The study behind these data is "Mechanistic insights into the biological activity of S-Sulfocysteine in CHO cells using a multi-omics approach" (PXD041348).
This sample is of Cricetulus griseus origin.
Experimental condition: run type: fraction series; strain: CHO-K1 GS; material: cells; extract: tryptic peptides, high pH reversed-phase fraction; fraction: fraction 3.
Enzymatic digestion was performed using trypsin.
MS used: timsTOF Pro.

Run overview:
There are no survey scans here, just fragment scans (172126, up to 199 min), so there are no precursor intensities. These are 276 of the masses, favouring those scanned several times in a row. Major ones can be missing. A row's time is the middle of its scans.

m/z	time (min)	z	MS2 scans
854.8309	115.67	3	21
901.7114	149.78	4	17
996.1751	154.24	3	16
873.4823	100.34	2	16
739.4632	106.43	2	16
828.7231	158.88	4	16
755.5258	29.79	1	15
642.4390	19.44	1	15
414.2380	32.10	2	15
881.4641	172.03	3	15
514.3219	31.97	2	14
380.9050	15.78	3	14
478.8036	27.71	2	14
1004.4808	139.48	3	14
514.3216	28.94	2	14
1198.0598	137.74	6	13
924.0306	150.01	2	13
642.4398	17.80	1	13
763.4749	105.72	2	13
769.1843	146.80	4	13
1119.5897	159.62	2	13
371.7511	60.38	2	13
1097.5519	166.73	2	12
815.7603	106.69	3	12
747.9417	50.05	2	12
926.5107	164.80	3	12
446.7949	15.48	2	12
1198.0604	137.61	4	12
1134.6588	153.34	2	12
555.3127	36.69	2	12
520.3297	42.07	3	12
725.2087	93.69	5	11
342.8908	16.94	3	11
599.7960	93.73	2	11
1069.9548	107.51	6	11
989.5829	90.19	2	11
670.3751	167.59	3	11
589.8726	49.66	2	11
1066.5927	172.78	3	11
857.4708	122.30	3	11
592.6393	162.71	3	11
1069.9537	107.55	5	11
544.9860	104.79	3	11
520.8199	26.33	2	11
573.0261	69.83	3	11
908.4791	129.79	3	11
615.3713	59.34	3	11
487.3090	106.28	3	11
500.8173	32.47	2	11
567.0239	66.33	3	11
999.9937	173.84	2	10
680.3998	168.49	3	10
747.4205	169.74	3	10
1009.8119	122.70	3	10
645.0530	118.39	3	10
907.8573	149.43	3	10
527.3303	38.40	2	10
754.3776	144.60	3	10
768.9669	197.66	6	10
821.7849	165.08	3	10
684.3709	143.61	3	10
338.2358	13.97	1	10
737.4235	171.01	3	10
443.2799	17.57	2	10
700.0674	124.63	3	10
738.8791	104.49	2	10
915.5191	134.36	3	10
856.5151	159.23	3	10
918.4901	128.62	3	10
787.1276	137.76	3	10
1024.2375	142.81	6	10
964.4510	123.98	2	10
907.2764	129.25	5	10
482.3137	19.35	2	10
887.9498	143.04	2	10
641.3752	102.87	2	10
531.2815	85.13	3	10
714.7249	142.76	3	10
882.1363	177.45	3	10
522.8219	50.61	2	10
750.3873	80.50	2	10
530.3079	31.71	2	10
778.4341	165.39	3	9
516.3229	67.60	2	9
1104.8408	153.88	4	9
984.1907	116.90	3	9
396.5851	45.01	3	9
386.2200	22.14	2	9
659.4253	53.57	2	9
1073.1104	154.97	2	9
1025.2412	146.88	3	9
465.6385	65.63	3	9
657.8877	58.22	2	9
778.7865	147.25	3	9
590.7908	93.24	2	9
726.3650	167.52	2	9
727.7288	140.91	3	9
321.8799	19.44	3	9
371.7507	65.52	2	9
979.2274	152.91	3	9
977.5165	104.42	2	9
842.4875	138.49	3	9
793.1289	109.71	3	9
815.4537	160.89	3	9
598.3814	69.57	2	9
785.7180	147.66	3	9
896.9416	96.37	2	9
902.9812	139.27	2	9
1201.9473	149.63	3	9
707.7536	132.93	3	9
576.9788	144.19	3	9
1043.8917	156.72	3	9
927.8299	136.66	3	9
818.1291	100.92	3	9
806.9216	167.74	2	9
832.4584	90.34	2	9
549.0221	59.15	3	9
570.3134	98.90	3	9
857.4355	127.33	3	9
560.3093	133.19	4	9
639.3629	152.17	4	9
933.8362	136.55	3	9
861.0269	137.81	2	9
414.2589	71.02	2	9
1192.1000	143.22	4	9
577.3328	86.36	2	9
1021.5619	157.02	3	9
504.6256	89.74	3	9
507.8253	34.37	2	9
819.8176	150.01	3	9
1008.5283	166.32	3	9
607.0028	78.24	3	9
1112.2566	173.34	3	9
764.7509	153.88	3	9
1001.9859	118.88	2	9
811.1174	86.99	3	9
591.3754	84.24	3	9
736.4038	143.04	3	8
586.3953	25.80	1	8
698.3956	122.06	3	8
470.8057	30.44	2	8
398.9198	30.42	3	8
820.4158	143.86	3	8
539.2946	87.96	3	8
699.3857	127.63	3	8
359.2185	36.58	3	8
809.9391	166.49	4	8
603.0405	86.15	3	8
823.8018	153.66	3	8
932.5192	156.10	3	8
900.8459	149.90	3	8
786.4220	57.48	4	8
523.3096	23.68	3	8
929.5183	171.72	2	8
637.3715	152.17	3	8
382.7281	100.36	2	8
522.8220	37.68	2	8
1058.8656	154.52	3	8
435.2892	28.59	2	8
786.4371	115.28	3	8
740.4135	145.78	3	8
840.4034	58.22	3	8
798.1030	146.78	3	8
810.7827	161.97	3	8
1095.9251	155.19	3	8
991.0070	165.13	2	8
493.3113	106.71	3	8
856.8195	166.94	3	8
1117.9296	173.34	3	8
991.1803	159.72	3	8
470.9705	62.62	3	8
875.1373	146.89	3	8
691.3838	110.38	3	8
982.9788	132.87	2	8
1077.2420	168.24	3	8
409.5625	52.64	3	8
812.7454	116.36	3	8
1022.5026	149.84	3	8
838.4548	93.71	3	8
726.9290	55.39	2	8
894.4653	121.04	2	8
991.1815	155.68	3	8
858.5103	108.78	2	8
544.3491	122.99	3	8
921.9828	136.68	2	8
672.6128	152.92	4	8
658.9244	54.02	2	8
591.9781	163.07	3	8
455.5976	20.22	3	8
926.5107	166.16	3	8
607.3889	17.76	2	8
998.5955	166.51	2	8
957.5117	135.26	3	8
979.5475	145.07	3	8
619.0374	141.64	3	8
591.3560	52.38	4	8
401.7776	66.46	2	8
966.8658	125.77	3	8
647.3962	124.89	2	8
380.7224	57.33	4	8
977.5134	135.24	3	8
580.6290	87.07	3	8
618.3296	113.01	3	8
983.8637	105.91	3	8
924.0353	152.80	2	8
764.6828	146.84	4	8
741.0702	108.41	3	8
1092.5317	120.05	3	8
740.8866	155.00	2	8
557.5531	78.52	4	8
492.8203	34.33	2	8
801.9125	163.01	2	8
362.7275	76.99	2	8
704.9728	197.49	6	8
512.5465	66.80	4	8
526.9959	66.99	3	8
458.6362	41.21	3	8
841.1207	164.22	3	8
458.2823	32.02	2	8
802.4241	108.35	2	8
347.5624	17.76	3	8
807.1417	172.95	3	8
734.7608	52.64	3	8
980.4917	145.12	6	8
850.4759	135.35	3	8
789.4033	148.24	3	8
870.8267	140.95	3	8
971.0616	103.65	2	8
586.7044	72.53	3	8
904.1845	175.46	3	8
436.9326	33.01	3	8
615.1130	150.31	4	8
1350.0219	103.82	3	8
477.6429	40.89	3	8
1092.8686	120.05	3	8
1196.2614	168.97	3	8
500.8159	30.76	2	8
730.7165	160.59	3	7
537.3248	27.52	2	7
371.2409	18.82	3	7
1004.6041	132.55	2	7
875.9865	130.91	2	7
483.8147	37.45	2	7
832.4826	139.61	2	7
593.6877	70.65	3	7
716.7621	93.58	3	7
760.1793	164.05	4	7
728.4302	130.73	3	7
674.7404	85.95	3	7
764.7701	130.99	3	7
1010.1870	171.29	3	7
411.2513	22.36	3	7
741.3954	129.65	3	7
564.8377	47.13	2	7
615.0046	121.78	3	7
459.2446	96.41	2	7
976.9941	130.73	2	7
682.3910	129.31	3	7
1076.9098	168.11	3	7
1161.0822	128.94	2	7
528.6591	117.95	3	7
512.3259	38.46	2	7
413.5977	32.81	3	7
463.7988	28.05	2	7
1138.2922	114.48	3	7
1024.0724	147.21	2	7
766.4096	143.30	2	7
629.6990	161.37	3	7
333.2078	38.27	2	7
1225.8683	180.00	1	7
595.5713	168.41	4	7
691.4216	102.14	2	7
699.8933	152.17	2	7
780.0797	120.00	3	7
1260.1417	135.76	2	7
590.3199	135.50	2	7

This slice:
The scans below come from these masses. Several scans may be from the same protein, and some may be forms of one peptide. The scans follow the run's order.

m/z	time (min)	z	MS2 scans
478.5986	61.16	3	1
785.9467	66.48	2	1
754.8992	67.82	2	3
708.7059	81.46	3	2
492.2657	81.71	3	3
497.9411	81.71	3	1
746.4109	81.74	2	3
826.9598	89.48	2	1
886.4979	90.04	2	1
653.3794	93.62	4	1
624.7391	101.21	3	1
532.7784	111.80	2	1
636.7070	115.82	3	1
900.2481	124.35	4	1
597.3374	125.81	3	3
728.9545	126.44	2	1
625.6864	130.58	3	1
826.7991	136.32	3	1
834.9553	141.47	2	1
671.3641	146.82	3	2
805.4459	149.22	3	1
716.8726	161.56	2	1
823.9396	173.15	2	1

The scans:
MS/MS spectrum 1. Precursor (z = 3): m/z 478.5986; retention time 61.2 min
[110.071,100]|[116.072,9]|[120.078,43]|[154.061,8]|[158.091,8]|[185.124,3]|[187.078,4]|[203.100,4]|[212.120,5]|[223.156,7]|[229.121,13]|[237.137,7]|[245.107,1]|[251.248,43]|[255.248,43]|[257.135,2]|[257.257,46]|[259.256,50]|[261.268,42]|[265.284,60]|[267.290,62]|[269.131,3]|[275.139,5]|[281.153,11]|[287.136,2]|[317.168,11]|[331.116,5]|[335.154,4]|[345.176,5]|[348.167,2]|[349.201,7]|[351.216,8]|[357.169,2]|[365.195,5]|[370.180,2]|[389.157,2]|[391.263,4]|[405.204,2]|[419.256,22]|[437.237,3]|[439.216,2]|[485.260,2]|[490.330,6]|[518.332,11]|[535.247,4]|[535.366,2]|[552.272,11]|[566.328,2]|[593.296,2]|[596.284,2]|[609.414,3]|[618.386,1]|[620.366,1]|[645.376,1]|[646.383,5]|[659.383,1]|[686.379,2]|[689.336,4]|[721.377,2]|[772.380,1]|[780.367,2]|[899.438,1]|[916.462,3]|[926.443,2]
Ions assigned:
110.071: imm H
120.078: imm F
158.091: y1-17
287.136: y2-17
345.176: y5^2
365.195: internal QVH
391.263: a1
405.204: y3
419.256: b1
490.330: a2
518.332: b2
535.247: y4-17
552.272: y4
618.386: a3
646.383: b3
689.336: y5
899.438: y7-17
916.462: y7
Candidates, best first:
1. [+304.2071]-NVQVHFTER | toss-up
Source protein: Calcyclin-binding protein (Cacybp, A0A8C2MRA1), if the peptide is right

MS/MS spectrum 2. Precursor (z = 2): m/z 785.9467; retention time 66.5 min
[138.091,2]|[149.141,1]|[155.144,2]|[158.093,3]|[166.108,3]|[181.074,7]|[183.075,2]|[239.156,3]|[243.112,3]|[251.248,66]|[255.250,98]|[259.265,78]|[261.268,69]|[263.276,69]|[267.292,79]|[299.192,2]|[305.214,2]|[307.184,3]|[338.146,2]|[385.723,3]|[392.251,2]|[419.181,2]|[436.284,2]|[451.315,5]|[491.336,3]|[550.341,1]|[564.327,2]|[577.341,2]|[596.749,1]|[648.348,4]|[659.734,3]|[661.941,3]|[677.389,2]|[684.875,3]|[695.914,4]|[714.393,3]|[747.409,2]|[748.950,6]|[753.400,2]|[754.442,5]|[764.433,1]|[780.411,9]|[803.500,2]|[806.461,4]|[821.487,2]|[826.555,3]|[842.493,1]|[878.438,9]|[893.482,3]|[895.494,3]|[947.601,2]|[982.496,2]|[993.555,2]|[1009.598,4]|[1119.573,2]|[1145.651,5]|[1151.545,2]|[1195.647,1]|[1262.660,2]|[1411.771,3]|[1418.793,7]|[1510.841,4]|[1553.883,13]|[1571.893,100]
Ions assigned:
305.214: whole tag
451.315: y1
878.438: b6
895.494: y5
1195.647: y8
Candidates, best first:
1. [+304.2071]-AAQTSDLEK[+304.2071] | very likely
Source protein: a variant or close relative of Transaldolase (TALDO1, Q8VI73)

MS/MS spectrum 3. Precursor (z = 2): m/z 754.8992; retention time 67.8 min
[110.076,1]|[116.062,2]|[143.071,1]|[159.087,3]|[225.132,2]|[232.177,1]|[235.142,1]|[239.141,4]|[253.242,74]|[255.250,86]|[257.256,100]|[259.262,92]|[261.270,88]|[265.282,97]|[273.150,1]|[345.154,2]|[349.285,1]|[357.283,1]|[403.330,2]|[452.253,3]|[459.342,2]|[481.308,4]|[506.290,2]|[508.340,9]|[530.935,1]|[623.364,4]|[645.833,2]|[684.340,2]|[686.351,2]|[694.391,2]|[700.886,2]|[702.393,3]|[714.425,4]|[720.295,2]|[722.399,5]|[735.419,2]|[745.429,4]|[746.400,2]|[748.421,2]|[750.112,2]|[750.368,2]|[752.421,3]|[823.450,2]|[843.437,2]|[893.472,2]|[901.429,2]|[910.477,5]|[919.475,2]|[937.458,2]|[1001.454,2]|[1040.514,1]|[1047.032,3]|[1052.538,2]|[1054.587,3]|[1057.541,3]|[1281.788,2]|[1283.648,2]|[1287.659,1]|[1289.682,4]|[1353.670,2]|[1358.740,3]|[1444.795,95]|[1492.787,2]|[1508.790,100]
Ions assigned:
452.253: b1
508.340: y2
623.364: y3
686.351: b3
746.400: precursor-17^2
752.421: y4
823.450: y5
910.477: y6
937.458: b6-64
1001.454: b6
1040.514: y7-17
1057.541: y7
1508.790: precursor
Candidates, best first:
1. [+304.2071]-M[+15.9949]FSAEN[+0.9840]GK[+304.2071] | very likely
Source protein: Transaldolase (TALDO1, Q8VI73)

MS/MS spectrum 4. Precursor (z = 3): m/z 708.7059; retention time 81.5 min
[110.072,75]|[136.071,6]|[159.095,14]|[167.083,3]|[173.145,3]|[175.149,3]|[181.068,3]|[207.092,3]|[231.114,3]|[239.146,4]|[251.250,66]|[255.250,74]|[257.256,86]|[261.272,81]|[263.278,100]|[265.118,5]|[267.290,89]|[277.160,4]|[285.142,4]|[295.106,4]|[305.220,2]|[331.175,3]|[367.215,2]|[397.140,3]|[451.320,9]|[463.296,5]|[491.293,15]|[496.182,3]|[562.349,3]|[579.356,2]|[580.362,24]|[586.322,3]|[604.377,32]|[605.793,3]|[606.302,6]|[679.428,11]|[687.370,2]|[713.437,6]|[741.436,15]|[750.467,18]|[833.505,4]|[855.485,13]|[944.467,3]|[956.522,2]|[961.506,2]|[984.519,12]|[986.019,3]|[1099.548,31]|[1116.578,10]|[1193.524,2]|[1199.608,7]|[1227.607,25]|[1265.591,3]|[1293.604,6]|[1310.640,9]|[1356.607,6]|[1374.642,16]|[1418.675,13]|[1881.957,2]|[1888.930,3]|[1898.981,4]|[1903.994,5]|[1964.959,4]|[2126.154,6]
Ions assigned:
110.072: imm H
451.320: y1
463.296: a1
491.293: b1
496.182: internal HNED
562.349: y2-18
580.362: y2
604.377: b2
605.793: b7-17^2
679.428: y3
687.370: precursor-64^3
713.437: a3
741.436: b3
750.467: y4
833.505: y5-64
855.485: b4
956.522: a5
984.519: b5
1099.548: b6
1199.608: a7
1227.607: b7
1310.640: b8-64
1374.642: b8
Candidates, best first:
1. [+304.2071]-WLHNEDQM[+15.9949]AVEK[+304.2071] | near certain
Source protein: a variant or close relative of Transaldolase (TALDO1, Q8VI73)

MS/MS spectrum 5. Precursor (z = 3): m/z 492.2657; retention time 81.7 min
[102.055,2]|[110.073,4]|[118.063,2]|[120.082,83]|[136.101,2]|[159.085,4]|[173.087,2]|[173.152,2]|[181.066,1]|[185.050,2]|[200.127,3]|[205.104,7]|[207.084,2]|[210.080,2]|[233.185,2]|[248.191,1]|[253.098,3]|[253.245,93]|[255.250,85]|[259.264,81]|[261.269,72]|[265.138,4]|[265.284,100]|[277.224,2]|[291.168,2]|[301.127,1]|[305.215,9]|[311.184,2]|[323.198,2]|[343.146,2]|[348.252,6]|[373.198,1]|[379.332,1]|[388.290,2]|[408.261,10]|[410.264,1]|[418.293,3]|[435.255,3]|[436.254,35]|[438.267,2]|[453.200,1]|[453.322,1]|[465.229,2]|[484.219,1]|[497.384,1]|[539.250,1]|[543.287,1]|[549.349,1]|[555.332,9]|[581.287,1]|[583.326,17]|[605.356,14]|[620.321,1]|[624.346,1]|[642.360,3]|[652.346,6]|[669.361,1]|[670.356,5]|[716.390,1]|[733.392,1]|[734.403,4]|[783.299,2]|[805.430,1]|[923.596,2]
Ions assigned:
102.055: imm E
120.082: imm F
305.215: whole tag
408.261: a1
436.254: b1
555.332: a2
583.326: b2
605.356: y3
642.360: a3
652.346: b3-18
670.356: b3
716.390: y4-18
734.403: y4
805.430: y5
Candidates, best first:
1. [+304.2071]-MFSAEN[-17.0265]GK[+304.2071] | likely
Source protein: Transaldolase (TALDO1, Q8VI73), if the peptide is right

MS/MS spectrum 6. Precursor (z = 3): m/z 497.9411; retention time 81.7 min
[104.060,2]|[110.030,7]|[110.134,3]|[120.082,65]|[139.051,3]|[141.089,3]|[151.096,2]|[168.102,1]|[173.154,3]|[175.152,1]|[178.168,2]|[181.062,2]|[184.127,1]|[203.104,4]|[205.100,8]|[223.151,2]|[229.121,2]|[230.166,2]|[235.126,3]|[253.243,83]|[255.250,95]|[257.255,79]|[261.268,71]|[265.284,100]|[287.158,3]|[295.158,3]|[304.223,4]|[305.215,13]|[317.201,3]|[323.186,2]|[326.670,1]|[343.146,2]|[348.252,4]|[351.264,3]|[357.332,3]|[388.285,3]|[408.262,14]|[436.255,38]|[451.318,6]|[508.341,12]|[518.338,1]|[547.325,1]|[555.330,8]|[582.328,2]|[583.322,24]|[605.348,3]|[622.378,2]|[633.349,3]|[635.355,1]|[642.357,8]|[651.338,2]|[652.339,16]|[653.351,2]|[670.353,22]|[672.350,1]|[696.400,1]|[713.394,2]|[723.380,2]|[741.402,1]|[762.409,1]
Ions assigned:
120.082: imm F
305.215: whole tag
408.262: a1
436.255: b1
451.318: y1
508.341: y2
555.330: a2
583.322: b2
605.348: y3-17
622.378: y3
642.357: a3
652.339: b3-18
670.353: b3
723.380: b4-18
Candidates, best first:
1. [+304.2071]-MFSAENGK[+304.2071] | near certain
Source protein: Transaldolase (TALDO1, Q8VI73)

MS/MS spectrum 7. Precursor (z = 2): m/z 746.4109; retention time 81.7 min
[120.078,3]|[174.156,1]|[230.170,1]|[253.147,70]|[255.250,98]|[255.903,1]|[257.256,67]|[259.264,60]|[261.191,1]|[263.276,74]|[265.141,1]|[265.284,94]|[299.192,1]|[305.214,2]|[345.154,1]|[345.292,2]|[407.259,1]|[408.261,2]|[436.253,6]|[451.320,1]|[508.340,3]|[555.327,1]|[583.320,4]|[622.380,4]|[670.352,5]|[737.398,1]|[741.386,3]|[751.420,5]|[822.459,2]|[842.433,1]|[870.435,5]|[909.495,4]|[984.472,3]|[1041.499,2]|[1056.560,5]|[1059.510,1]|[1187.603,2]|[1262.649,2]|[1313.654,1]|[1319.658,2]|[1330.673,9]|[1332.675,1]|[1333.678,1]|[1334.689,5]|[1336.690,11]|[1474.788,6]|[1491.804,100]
Same neutral mass as scan 6, at another charge and at about the same time. Shared peaks include that scan's b1, b2, b3, y1, y2 and y3.
Ions assigned:
120.078: imm F
305.214: whole tag
408.261: a1
436.253: b1
451.320: y1
508.340: y2
555.327: a2
583.320: b2
622.380: y3
670.352: b3
737.398: precursor-18^2
741.386: b4
751.420: y4
822.459: y5
842.433: a5
870.435: b5
909.495: y6
984.472: b6
1041.499: b7
1056.560: y7
1491.804: precursor
Candidates, best first:
1. [+304.2071]-MFSAENGK[+304.2071] | very likely
Source protein: Transaldolase (TALDO1, Q8VI73)

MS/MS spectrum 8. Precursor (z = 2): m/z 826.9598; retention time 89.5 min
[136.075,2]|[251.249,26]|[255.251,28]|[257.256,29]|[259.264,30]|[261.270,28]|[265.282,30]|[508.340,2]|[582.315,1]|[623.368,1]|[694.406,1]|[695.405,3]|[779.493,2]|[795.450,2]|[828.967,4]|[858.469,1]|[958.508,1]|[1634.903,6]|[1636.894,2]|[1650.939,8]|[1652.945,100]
Ions assigned:
136.075: imm Y
508.340: y2
582.315: b2
623.368: y3
694.406: y4
695.405: b3
795.450: y5
858.469: b4
958.508: y6
Candidates, best first:
1. [+304.2071]-YNLYTADGK[+304.2071] | very likely
Source protein: Activating signal cointegrator 1 complex subunit 1 (Ascc1, A0A9J7F137)

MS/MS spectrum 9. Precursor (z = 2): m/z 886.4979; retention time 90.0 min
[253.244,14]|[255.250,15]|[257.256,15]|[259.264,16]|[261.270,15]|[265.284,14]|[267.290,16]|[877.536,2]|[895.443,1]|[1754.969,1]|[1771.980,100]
Ions assigned:
877.536: y6
895.443: b5
1771.980: precursor
Candidates, best first:
1. [+304.2071]-SSTWEGIQAGK[+304.2071] | toss-up
Source protein: Transaldolase (TALDO1, Q8VI73), if the peptide is right

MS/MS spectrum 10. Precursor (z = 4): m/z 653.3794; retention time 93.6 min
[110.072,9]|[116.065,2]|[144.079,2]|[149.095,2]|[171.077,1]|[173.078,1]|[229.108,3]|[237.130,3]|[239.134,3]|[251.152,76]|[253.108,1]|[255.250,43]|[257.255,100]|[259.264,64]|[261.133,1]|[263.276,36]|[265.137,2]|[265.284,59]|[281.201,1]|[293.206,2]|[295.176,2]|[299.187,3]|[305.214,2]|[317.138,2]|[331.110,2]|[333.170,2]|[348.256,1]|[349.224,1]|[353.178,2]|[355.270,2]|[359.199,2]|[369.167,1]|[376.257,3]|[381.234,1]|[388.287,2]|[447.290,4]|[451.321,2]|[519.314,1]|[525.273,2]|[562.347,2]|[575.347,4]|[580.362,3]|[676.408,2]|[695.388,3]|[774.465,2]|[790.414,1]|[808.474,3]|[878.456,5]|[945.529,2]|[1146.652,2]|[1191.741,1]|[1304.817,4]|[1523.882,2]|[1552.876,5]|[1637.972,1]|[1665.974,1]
Ions assigned:
110.072: imm H
305.214: whole tag
348.256: a1
376.257: b1
447.290: b2
451.321: y1
562.347: y2-18
575.347: b3
580.362: y2
676.408: b4
695.388: y3
808.474: y4
878.456: b6
945.529: y5
1552.876: b9
1637.972: a10
1665.974: b10
Candidates, best first:
1. [+304.2071]-AAQTSDLEK[+304.2071]IHLDEK[+304.2071] | very likely
Source protein: a variant or close relative of Transaldolase (TALDO1, Q8VI73)

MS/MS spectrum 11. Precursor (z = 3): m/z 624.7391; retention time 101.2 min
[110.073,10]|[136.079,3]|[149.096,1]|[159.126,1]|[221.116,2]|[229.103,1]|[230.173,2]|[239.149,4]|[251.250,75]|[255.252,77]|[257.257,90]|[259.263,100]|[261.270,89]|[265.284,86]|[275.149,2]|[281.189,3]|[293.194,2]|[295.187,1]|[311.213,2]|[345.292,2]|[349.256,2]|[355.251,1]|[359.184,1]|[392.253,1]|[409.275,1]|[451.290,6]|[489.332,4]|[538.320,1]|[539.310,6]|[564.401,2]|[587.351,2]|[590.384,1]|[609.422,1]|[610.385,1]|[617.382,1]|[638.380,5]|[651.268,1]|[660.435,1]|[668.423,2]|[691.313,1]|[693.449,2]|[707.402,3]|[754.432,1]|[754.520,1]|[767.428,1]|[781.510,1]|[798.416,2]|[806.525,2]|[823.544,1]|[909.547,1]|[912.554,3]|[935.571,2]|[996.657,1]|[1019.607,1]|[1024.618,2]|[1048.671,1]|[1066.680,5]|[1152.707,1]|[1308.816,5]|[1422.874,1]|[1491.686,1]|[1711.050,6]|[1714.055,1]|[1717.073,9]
Ions assigned:
392.253: b1
564.401: y2
590.384: b5^2
693.449: y3
806.525: y4
935.571: y5
1048.671: y6
1066.680: b4
1308.816: b6
Candidates, best first:
1. [+304.2071]-SK[+304.2071]IEIEIK[+304.2071] | very likely
Source protein: Calcyclin-binding protein (Cacybp, A0A8C2MRA1)

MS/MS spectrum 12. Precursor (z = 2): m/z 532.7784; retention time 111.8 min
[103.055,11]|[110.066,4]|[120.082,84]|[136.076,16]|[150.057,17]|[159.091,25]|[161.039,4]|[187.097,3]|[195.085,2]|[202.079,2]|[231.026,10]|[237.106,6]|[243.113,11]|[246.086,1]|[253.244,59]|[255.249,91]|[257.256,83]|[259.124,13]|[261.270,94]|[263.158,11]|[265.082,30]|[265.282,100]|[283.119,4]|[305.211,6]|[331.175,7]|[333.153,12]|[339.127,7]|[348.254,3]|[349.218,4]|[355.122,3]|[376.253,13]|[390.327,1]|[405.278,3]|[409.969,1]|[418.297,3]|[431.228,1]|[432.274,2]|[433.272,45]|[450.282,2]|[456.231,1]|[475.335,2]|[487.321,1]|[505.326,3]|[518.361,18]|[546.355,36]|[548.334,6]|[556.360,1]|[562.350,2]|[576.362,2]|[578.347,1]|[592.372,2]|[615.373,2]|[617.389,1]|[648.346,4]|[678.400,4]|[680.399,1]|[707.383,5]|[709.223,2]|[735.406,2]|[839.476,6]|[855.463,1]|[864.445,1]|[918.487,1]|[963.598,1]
Ions assigned: no assignments
Candidates, best first: not identified

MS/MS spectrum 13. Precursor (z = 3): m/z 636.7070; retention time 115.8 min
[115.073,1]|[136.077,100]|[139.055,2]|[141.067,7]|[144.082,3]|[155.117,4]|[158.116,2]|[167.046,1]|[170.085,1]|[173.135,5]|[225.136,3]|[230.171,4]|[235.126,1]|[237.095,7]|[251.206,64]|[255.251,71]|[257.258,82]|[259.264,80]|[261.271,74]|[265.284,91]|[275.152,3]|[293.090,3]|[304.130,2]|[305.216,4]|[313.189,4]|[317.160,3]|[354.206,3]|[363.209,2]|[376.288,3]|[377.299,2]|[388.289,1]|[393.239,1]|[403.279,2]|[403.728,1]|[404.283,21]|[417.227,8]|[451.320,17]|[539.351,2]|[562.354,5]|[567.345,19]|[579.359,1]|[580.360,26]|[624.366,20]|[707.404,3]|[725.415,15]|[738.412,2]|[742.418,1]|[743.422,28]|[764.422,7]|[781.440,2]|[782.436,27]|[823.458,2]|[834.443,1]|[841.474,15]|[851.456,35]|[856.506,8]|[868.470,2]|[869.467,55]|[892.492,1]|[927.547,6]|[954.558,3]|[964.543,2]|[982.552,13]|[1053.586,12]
Ions assigned:
305.216: whole tag
376.288: a1
404.283: b1
451.320: y1
562.354: b3
954.558: b7
Candidates, best first:
1. [+304.2071]-VTGTPPPEFVQK[+304.2071] | very likely
Source protein: mitogen-activated protein kinase (I79_017748, G3I2V4)

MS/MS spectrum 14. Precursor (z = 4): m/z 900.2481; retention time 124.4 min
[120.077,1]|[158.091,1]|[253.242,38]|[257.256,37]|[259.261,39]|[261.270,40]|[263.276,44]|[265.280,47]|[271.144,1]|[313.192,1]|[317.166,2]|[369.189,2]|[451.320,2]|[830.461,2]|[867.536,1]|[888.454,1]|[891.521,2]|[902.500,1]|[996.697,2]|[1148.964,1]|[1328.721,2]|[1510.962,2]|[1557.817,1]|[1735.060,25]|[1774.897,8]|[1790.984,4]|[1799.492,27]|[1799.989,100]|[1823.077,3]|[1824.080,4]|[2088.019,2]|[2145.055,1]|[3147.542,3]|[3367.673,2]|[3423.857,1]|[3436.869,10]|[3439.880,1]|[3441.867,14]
Ions assigned:
451.320: y1
996.697: y3
1328.721: b6
1510.962: y8
1774.897: b10
1799.492: precursor^2
1799.989: precursor^2 M+1
1824.080: y11
2088.019: b13
2145.055: b14
Candidates, best first:
1. [+304.2071]-EK[+304.2071]PSYDTETDPSEGLMNVLK[+304.2071]K[+304.2071] | very likely
Source protein: Calcyclin-binding protein (Cacybp, A0A8C2MRA1)

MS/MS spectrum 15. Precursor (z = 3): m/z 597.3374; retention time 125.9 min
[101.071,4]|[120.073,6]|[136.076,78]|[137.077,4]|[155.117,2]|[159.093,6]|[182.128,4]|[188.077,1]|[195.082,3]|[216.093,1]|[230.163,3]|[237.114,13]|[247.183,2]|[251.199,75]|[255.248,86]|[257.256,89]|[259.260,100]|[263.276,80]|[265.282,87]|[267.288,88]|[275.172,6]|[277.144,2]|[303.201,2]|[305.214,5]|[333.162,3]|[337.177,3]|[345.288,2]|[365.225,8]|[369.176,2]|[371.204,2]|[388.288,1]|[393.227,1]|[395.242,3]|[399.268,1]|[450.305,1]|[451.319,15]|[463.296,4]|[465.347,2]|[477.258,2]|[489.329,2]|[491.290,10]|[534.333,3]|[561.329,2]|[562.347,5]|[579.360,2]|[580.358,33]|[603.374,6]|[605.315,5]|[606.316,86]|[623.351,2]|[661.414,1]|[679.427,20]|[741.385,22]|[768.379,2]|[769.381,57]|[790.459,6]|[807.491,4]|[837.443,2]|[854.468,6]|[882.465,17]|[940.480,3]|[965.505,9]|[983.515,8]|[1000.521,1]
Ions assigned:
101.071: imm Q
136.076: imm Y
159.093: imm W
305.214: whole tag
395.242: y4-18^2
451.319: y1
463.296: a1
491.290: b1
562.347: y2-18
580.358: y2
606.316: b2
661.414: y3-18
679.427: y3
741.385: a3
769.381: b3
790.459: y4-17
807.491: y4
854.468: a4
882.465: b4
965.505: b5-18
983.515: b5
Candidates, best first:
1. [+304.2071]-WDYLTQVEK[+304.2071] | near certain
Source protein: Calcyclin-binding protein (Cacybp, A0A8C2MRA1)

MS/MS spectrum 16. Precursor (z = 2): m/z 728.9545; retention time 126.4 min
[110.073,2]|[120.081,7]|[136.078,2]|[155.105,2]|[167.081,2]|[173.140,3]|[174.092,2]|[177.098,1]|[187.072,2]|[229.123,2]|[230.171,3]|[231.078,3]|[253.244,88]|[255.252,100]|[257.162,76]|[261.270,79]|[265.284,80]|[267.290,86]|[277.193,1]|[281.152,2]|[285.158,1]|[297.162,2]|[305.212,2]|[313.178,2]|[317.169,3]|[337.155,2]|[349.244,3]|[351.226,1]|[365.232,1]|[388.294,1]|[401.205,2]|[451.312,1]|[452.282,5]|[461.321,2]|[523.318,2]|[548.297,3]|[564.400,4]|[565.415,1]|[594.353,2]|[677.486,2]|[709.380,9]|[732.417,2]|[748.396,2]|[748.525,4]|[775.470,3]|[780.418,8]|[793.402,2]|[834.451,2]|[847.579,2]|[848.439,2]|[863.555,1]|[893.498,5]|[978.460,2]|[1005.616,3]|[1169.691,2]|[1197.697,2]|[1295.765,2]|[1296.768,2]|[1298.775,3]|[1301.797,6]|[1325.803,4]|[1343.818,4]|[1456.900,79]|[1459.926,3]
Ions assigned:
120.081: imm F
305.212: whole tag
452.282: b1
523.318: b2
564.400: y2
594.353: b3
677.486: y3
709.380: b4
748.525: y4
780.418: b5
863.555: y5
893.498: b6
1005.616: y7
1325.803: b7
1456.900: precursor
Candidates, best first:
1. [+304.2071]-FAADAIK[+304.2071]L | very likely
Source protein: Transaldolase (TALDO1, Q8VI73)

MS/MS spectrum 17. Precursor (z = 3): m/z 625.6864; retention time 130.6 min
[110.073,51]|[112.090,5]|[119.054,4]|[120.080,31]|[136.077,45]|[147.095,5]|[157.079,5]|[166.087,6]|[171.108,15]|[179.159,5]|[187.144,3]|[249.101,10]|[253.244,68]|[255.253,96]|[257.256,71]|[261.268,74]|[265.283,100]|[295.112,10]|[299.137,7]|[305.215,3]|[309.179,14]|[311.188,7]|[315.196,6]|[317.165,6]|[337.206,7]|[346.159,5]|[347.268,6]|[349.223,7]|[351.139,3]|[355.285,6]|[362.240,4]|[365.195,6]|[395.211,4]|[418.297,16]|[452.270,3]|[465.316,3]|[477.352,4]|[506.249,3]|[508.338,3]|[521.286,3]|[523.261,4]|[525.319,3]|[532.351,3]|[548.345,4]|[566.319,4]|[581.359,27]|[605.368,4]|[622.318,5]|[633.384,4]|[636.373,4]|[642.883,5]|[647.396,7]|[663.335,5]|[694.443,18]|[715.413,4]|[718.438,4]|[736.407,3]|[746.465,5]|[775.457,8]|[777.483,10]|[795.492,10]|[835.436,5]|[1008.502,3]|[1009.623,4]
Ions assigned:
110.073: imm H
136.077: imm Y
305.215: whole tag
346.159: y3
418.297: b1
581.359: b2
642.883: b9-18^2
694.443: b3
777.483: b4-18
795.492: b4
1009.623: b6
Candidates, best first:
1. [+304.2071]-IYITLTGVHQVPTE | toss-up
Source protein: Calcyclin-binding protein (Cacybp, A0A8C2MRA1), if the peptide is right

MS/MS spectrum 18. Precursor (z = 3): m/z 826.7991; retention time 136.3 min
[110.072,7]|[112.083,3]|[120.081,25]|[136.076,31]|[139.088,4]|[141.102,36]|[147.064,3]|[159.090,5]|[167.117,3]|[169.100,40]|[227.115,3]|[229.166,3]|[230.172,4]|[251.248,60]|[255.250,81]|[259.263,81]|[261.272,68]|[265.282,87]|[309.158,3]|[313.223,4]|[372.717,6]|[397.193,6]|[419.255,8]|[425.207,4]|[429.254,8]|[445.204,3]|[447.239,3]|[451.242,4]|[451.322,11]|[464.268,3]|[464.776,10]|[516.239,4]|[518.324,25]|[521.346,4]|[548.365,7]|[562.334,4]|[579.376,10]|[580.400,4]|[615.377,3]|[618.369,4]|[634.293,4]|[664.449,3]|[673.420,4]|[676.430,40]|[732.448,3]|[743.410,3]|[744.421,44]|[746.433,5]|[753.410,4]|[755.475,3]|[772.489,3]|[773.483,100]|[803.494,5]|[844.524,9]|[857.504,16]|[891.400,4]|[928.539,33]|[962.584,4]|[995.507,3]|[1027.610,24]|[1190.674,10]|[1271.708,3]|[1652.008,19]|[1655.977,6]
Ions assigned:
120.081: imm F
136.076: imm Y
419.255: b1
445.204: internal PAFE
451.322: y1
518.324: b2
579.376: y2
615.377: b3
676.430: y3
744.421: b4
755.475: y4-18
773.483: y4
844.524: y5
857.504: b5
928.539: b6
1027.610: b7
1190.674: b8
Candidates, best first:
1. [+304.2071]-NVPEIAVYPAFEAPPQK[+304.2071] | near certain
Source protein: Lysosomal-associated transmembrane protein 4A isoform X4 (Laptm4a, A0A9J7JX75)

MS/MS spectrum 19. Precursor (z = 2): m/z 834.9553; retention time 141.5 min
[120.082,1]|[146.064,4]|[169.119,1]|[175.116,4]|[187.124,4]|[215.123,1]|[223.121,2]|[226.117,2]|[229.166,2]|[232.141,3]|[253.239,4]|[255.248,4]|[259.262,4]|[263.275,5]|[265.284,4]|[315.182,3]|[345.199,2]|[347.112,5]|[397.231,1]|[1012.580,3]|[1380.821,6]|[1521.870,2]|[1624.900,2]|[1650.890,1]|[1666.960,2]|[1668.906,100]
Ions assigned:
146.064: a1
175.116: y1
232.141: y2
1012.580: y9
1380.821: y12
1668.906: precursor
Candidates, best first:
1. [+42.0106]-MDVLRPQLITIDGR | very likely
Source protein: Activating signal cointegrator 1 complex subunit 1 (Ascc1, A0A9J7F137)

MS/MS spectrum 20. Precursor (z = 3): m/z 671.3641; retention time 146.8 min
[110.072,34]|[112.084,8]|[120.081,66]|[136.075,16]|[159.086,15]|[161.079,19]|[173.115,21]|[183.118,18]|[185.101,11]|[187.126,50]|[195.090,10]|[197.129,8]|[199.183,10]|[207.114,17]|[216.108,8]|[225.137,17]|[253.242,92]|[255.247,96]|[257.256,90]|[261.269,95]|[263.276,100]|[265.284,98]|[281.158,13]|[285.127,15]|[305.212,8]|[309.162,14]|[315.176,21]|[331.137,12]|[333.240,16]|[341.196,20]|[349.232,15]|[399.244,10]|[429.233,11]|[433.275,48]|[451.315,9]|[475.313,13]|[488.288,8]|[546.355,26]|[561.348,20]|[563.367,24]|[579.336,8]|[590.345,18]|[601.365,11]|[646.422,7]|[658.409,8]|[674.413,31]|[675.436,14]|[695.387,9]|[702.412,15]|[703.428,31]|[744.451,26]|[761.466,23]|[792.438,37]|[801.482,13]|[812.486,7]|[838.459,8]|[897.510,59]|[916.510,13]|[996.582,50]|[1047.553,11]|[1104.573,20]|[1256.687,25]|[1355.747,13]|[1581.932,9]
Ions assigned:
120.081: imm F
305.212: whole tag
433.275: b1
488.288: y4
546.355: b2
601.365: y5
646.422: a3
674.413: b3
702.412: y6
801.482: y7
916.510: y8
1047.553: y9
1104.573: y10
Candidates, best first:
1. [+304.2071]-QLQSFGMDVTLLEAR | near certain
Source protein: Lysine-specific histone demethylase 1A (Kdm1a, A0A9J7FBJ8)

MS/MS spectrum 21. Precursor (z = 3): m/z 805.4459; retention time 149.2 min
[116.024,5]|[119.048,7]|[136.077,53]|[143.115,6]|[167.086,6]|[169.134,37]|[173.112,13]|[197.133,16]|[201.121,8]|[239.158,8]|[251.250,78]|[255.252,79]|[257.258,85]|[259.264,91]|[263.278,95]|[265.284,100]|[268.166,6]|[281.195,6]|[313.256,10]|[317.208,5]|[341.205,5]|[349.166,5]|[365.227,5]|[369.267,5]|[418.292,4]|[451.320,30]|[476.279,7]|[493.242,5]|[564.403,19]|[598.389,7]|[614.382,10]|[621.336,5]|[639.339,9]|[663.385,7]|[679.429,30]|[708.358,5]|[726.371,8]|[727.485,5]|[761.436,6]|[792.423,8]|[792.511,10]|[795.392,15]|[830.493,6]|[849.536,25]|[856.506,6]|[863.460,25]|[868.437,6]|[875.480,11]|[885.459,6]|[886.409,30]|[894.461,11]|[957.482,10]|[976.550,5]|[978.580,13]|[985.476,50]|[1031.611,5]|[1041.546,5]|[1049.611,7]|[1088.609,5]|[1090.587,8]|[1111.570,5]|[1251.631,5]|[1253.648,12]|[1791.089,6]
Ions assigned:
136.077: imm Y
268.166: internal PVA
451.320: y1
476.279: b2
564.403: y2
621.336: b3-18
639.339: b3
679.429: y3
708.358: b4-18
726.371: b4
792.511: y4
849.536: y5
886.409: b5
957.482: a6
978.580: y6
985.476: b6
1031.611: y7-18
1049.611: y7
Candidates, best first:
1. [+304.2071]-NGYSC[+57.0215]VPVALAEGLDIK[+304.2071] | near certain
Source protein: Lysine-specific histone demethylase 1A (Kdm1a, A0A9J7FBJ8)
Probable co-eluting peptide: [+304.2071]-LNMEAINYMAADGDFK[+304.2071]/3 at m/z 804.41, with y2 598.389, b3 663.385, b4 792.423, b5 863.460, y5 885.459, b6 976.550, b7 1090.587, b8 1253.648

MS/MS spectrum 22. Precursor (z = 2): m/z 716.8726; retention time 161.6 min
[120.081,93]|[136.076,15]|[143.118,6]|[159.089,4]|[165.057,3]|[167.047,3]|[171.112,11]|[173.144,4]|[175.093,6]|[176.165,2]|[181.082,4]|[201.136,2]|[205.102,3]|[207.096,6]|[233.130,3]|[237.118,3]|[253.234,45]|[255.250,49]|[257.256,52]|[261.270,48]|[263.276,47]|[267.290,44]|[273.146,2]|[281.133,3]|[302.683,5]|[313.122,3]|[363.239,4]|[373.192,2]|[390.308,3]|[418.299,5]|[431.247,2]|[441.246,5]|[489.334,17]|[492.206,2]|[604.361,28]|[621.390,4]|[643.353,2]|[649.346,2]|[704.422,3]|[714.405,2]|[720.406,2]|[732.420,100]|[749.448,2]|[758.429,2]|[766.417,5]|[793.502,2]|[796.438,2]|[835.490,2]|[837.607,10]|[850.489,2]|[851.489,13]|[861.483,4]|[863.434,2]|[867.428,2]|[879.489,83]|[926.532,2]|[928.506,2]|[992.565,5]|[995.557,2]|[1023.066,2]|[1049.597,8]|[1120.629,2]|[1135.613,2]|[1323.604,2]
Ions assigned:
120.081: imm F
136.076: imm Y
143.118: internal LG-28
171.112: internal LG
313.122: y2
373.192: internal LGAM
390.308: a1
418.299: b1
489.334: b2
604.361: b3
704.422: a4
714.405: b4-18
732.420: b4
851.489: a5
861.483: b5-18
879.489: b5
992.565: b6
1049.597: b7
1120.629: b8
Candidates, best first:
1. [+304.2071]-IADQFLGAMY | near certain
Source protein: Lysine-specific histone demethylase 1A (Kdm1a, A0A9J7FBJ8)

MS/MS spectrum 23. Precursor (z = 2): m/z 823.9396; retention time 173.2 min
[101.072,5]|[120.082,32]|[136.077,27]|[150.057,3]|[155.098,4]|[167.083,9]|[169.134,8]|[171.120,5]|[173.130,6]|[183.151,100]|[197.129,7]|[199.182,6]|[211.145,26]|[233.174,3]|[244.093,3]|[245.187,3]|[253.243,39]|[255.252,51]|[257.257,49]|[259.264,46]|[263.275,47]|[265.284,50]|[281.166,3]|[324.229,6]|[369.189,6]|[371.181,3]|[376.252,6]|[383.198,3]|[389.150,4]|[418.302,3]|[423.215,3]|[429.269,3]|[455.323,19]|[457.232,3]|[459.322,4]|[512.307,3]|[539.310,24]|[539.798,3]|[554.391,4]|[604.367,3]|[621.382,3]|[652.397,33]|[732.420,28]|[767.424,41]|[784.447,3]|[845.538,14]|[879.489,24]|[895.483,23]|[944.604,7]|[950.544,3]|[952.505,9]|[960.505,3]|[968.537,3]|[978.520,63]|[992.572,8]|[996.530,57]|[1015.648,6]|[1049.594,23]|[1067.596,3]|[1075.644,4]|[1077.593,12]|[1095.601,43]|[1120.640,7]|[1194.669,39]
Compared with scan 22, this peptide measures about 214.13 Da heavier. The peaks in common include that scan's b1, b3, b4, b5, b6, b7 and b8.
Ions assigned:
101.072: imm Q
120.082: imm F
136.077: imm Y
418.302: b1
604.367: b3
732.420: b4
879.489: b5
992.572: b6
1049.594: b7
1120.640: b8
Candidates, best first:
1. [+304.2071]-IADQFLGAMYTL | toss-up
Source protein: Lysine-specific histone demethylase 1A (Kdm1a, A0A9J7FBJ8), if the peptide is right

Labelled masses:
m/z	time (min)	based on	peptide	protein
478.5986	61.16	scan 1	[+304.2071]-NVQVHFTER (uncertain)	Cacybp, if the peptide is right
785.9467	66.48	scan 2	[+304.2071]-AAQTSDLEK[+304.2071]	a variant or close relative of TALDO1
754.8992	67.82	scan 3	[+304.2071]-M[+15.9949]FSAEN[+0.9840]GK[+304.2071]	TALDO1
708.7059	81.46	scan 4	[+304.2071]-WLHNEDQM[+15.9949]AVEK[+304.2071]	a variant or close relative of TALDO1
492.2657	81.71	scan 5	[+304.2071]-MFSAEN[-17.0265]GK[+304.2071] (uncertain)	TALDO1, if the peptide is right
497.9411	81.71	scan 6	[+304.2071]-MFSAENGK[+304.2071]	TALDO1
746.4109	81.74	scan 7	[+304.2071]-MFSAENGK[+304.2071]	TALDO1
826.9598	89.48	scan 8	[+304.2071]-YNLYTADGK[+304.2071]	Ascc1
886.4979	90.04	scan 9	[+304.2071]-SSTWEGIQAGK[+304.2071] (uncertain)	TALDO1, if the peptide is right
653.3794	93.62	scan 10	[+304.2071]-AAQTSDLEK[+304.2071]IHLDEK[+304.2071]	a variant or close relative of TALDO1
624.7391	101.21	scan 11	[+304.2071]-SK[+304.2071]IEIEIK[+304.2071]	Cacybp
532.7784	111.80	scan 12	unassigned	-
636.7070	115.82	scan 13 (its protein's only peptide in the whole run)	[+304.2071]-VTGTPPPEFVQK[+304.2071]	mitogen-activated protein kinase (G3I2V4) (rests on one peptide)
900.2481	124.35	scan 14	[+304.2071]-EK[+304.2071]PSYDTETDPSEGLMNVLK[+304.2071]K[+304.2071]	Cacybp
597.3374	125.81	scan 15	[+304.2071]-WDYLTQVEK[+304.2071]	Cacybp
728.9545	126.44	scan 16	[+304.2071]-FAADAIK[+304.2071]L	TALDO1
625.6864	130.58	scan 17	[+304.2071]-IYITLTGVHQVPTE (only a guess)	Cacybp, if the peptide is right
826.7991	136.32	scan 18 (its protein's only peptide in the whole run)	[+304.2071]-NVPEIAVYPAFEAPPQK[+304.2071]	Laptm4a (rests on one peptide)
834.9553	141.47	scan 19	[+42.0106]-MDVLRPQLITIDGR	Ascc1
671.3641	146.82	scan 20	[+304.2071]-QLQSFGMDVTLLEAR	Kdm1a
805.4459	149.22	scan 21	[+304.2071]-NGYSC[+57.0215]VPVALAEGLDIK[+304.2071]	Kdm1a
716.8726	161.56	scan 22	[+304.2071]-IADQFLGAMY	Kdm1a
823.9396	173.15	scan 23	[+304.2071]-IADQFLGAMYTL (uncertain)	Kdm1a, if the peptide is right

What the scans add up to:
- Scans 2, 3, 4, 6, 7, 10 and 16: 5 peptides of Transaldolase (TALDO1, Q8VI73) or of its close relatives. Scans 5 and 9 may belong here too.
- Scans 8 and 19: 2 peptides of Activating signal cointegrator 1 complex subunit 1 (Ascc1, A0A9J7F137). These scans cover residues 1-14 and 293-301 of its 355 residues.
- Scans 11, 14 and 15: 3 peptides of Calcyclin-binding protein (Cacybp, A0A8C2MRA1). These scans cover residues 36-43, 164-172 and 178-198 of its 229 residues. Scans 1 and 17 may belong here too.
- Scans 20, 21 and 22: 3 peptides of Lysine-specific histone demethylase 1A (Kdm1a, A0A9J7FBJ8). These scans cover residues 430-444, 703-719 and 959-968 of its 986 residues. Scan 23 may belong here too.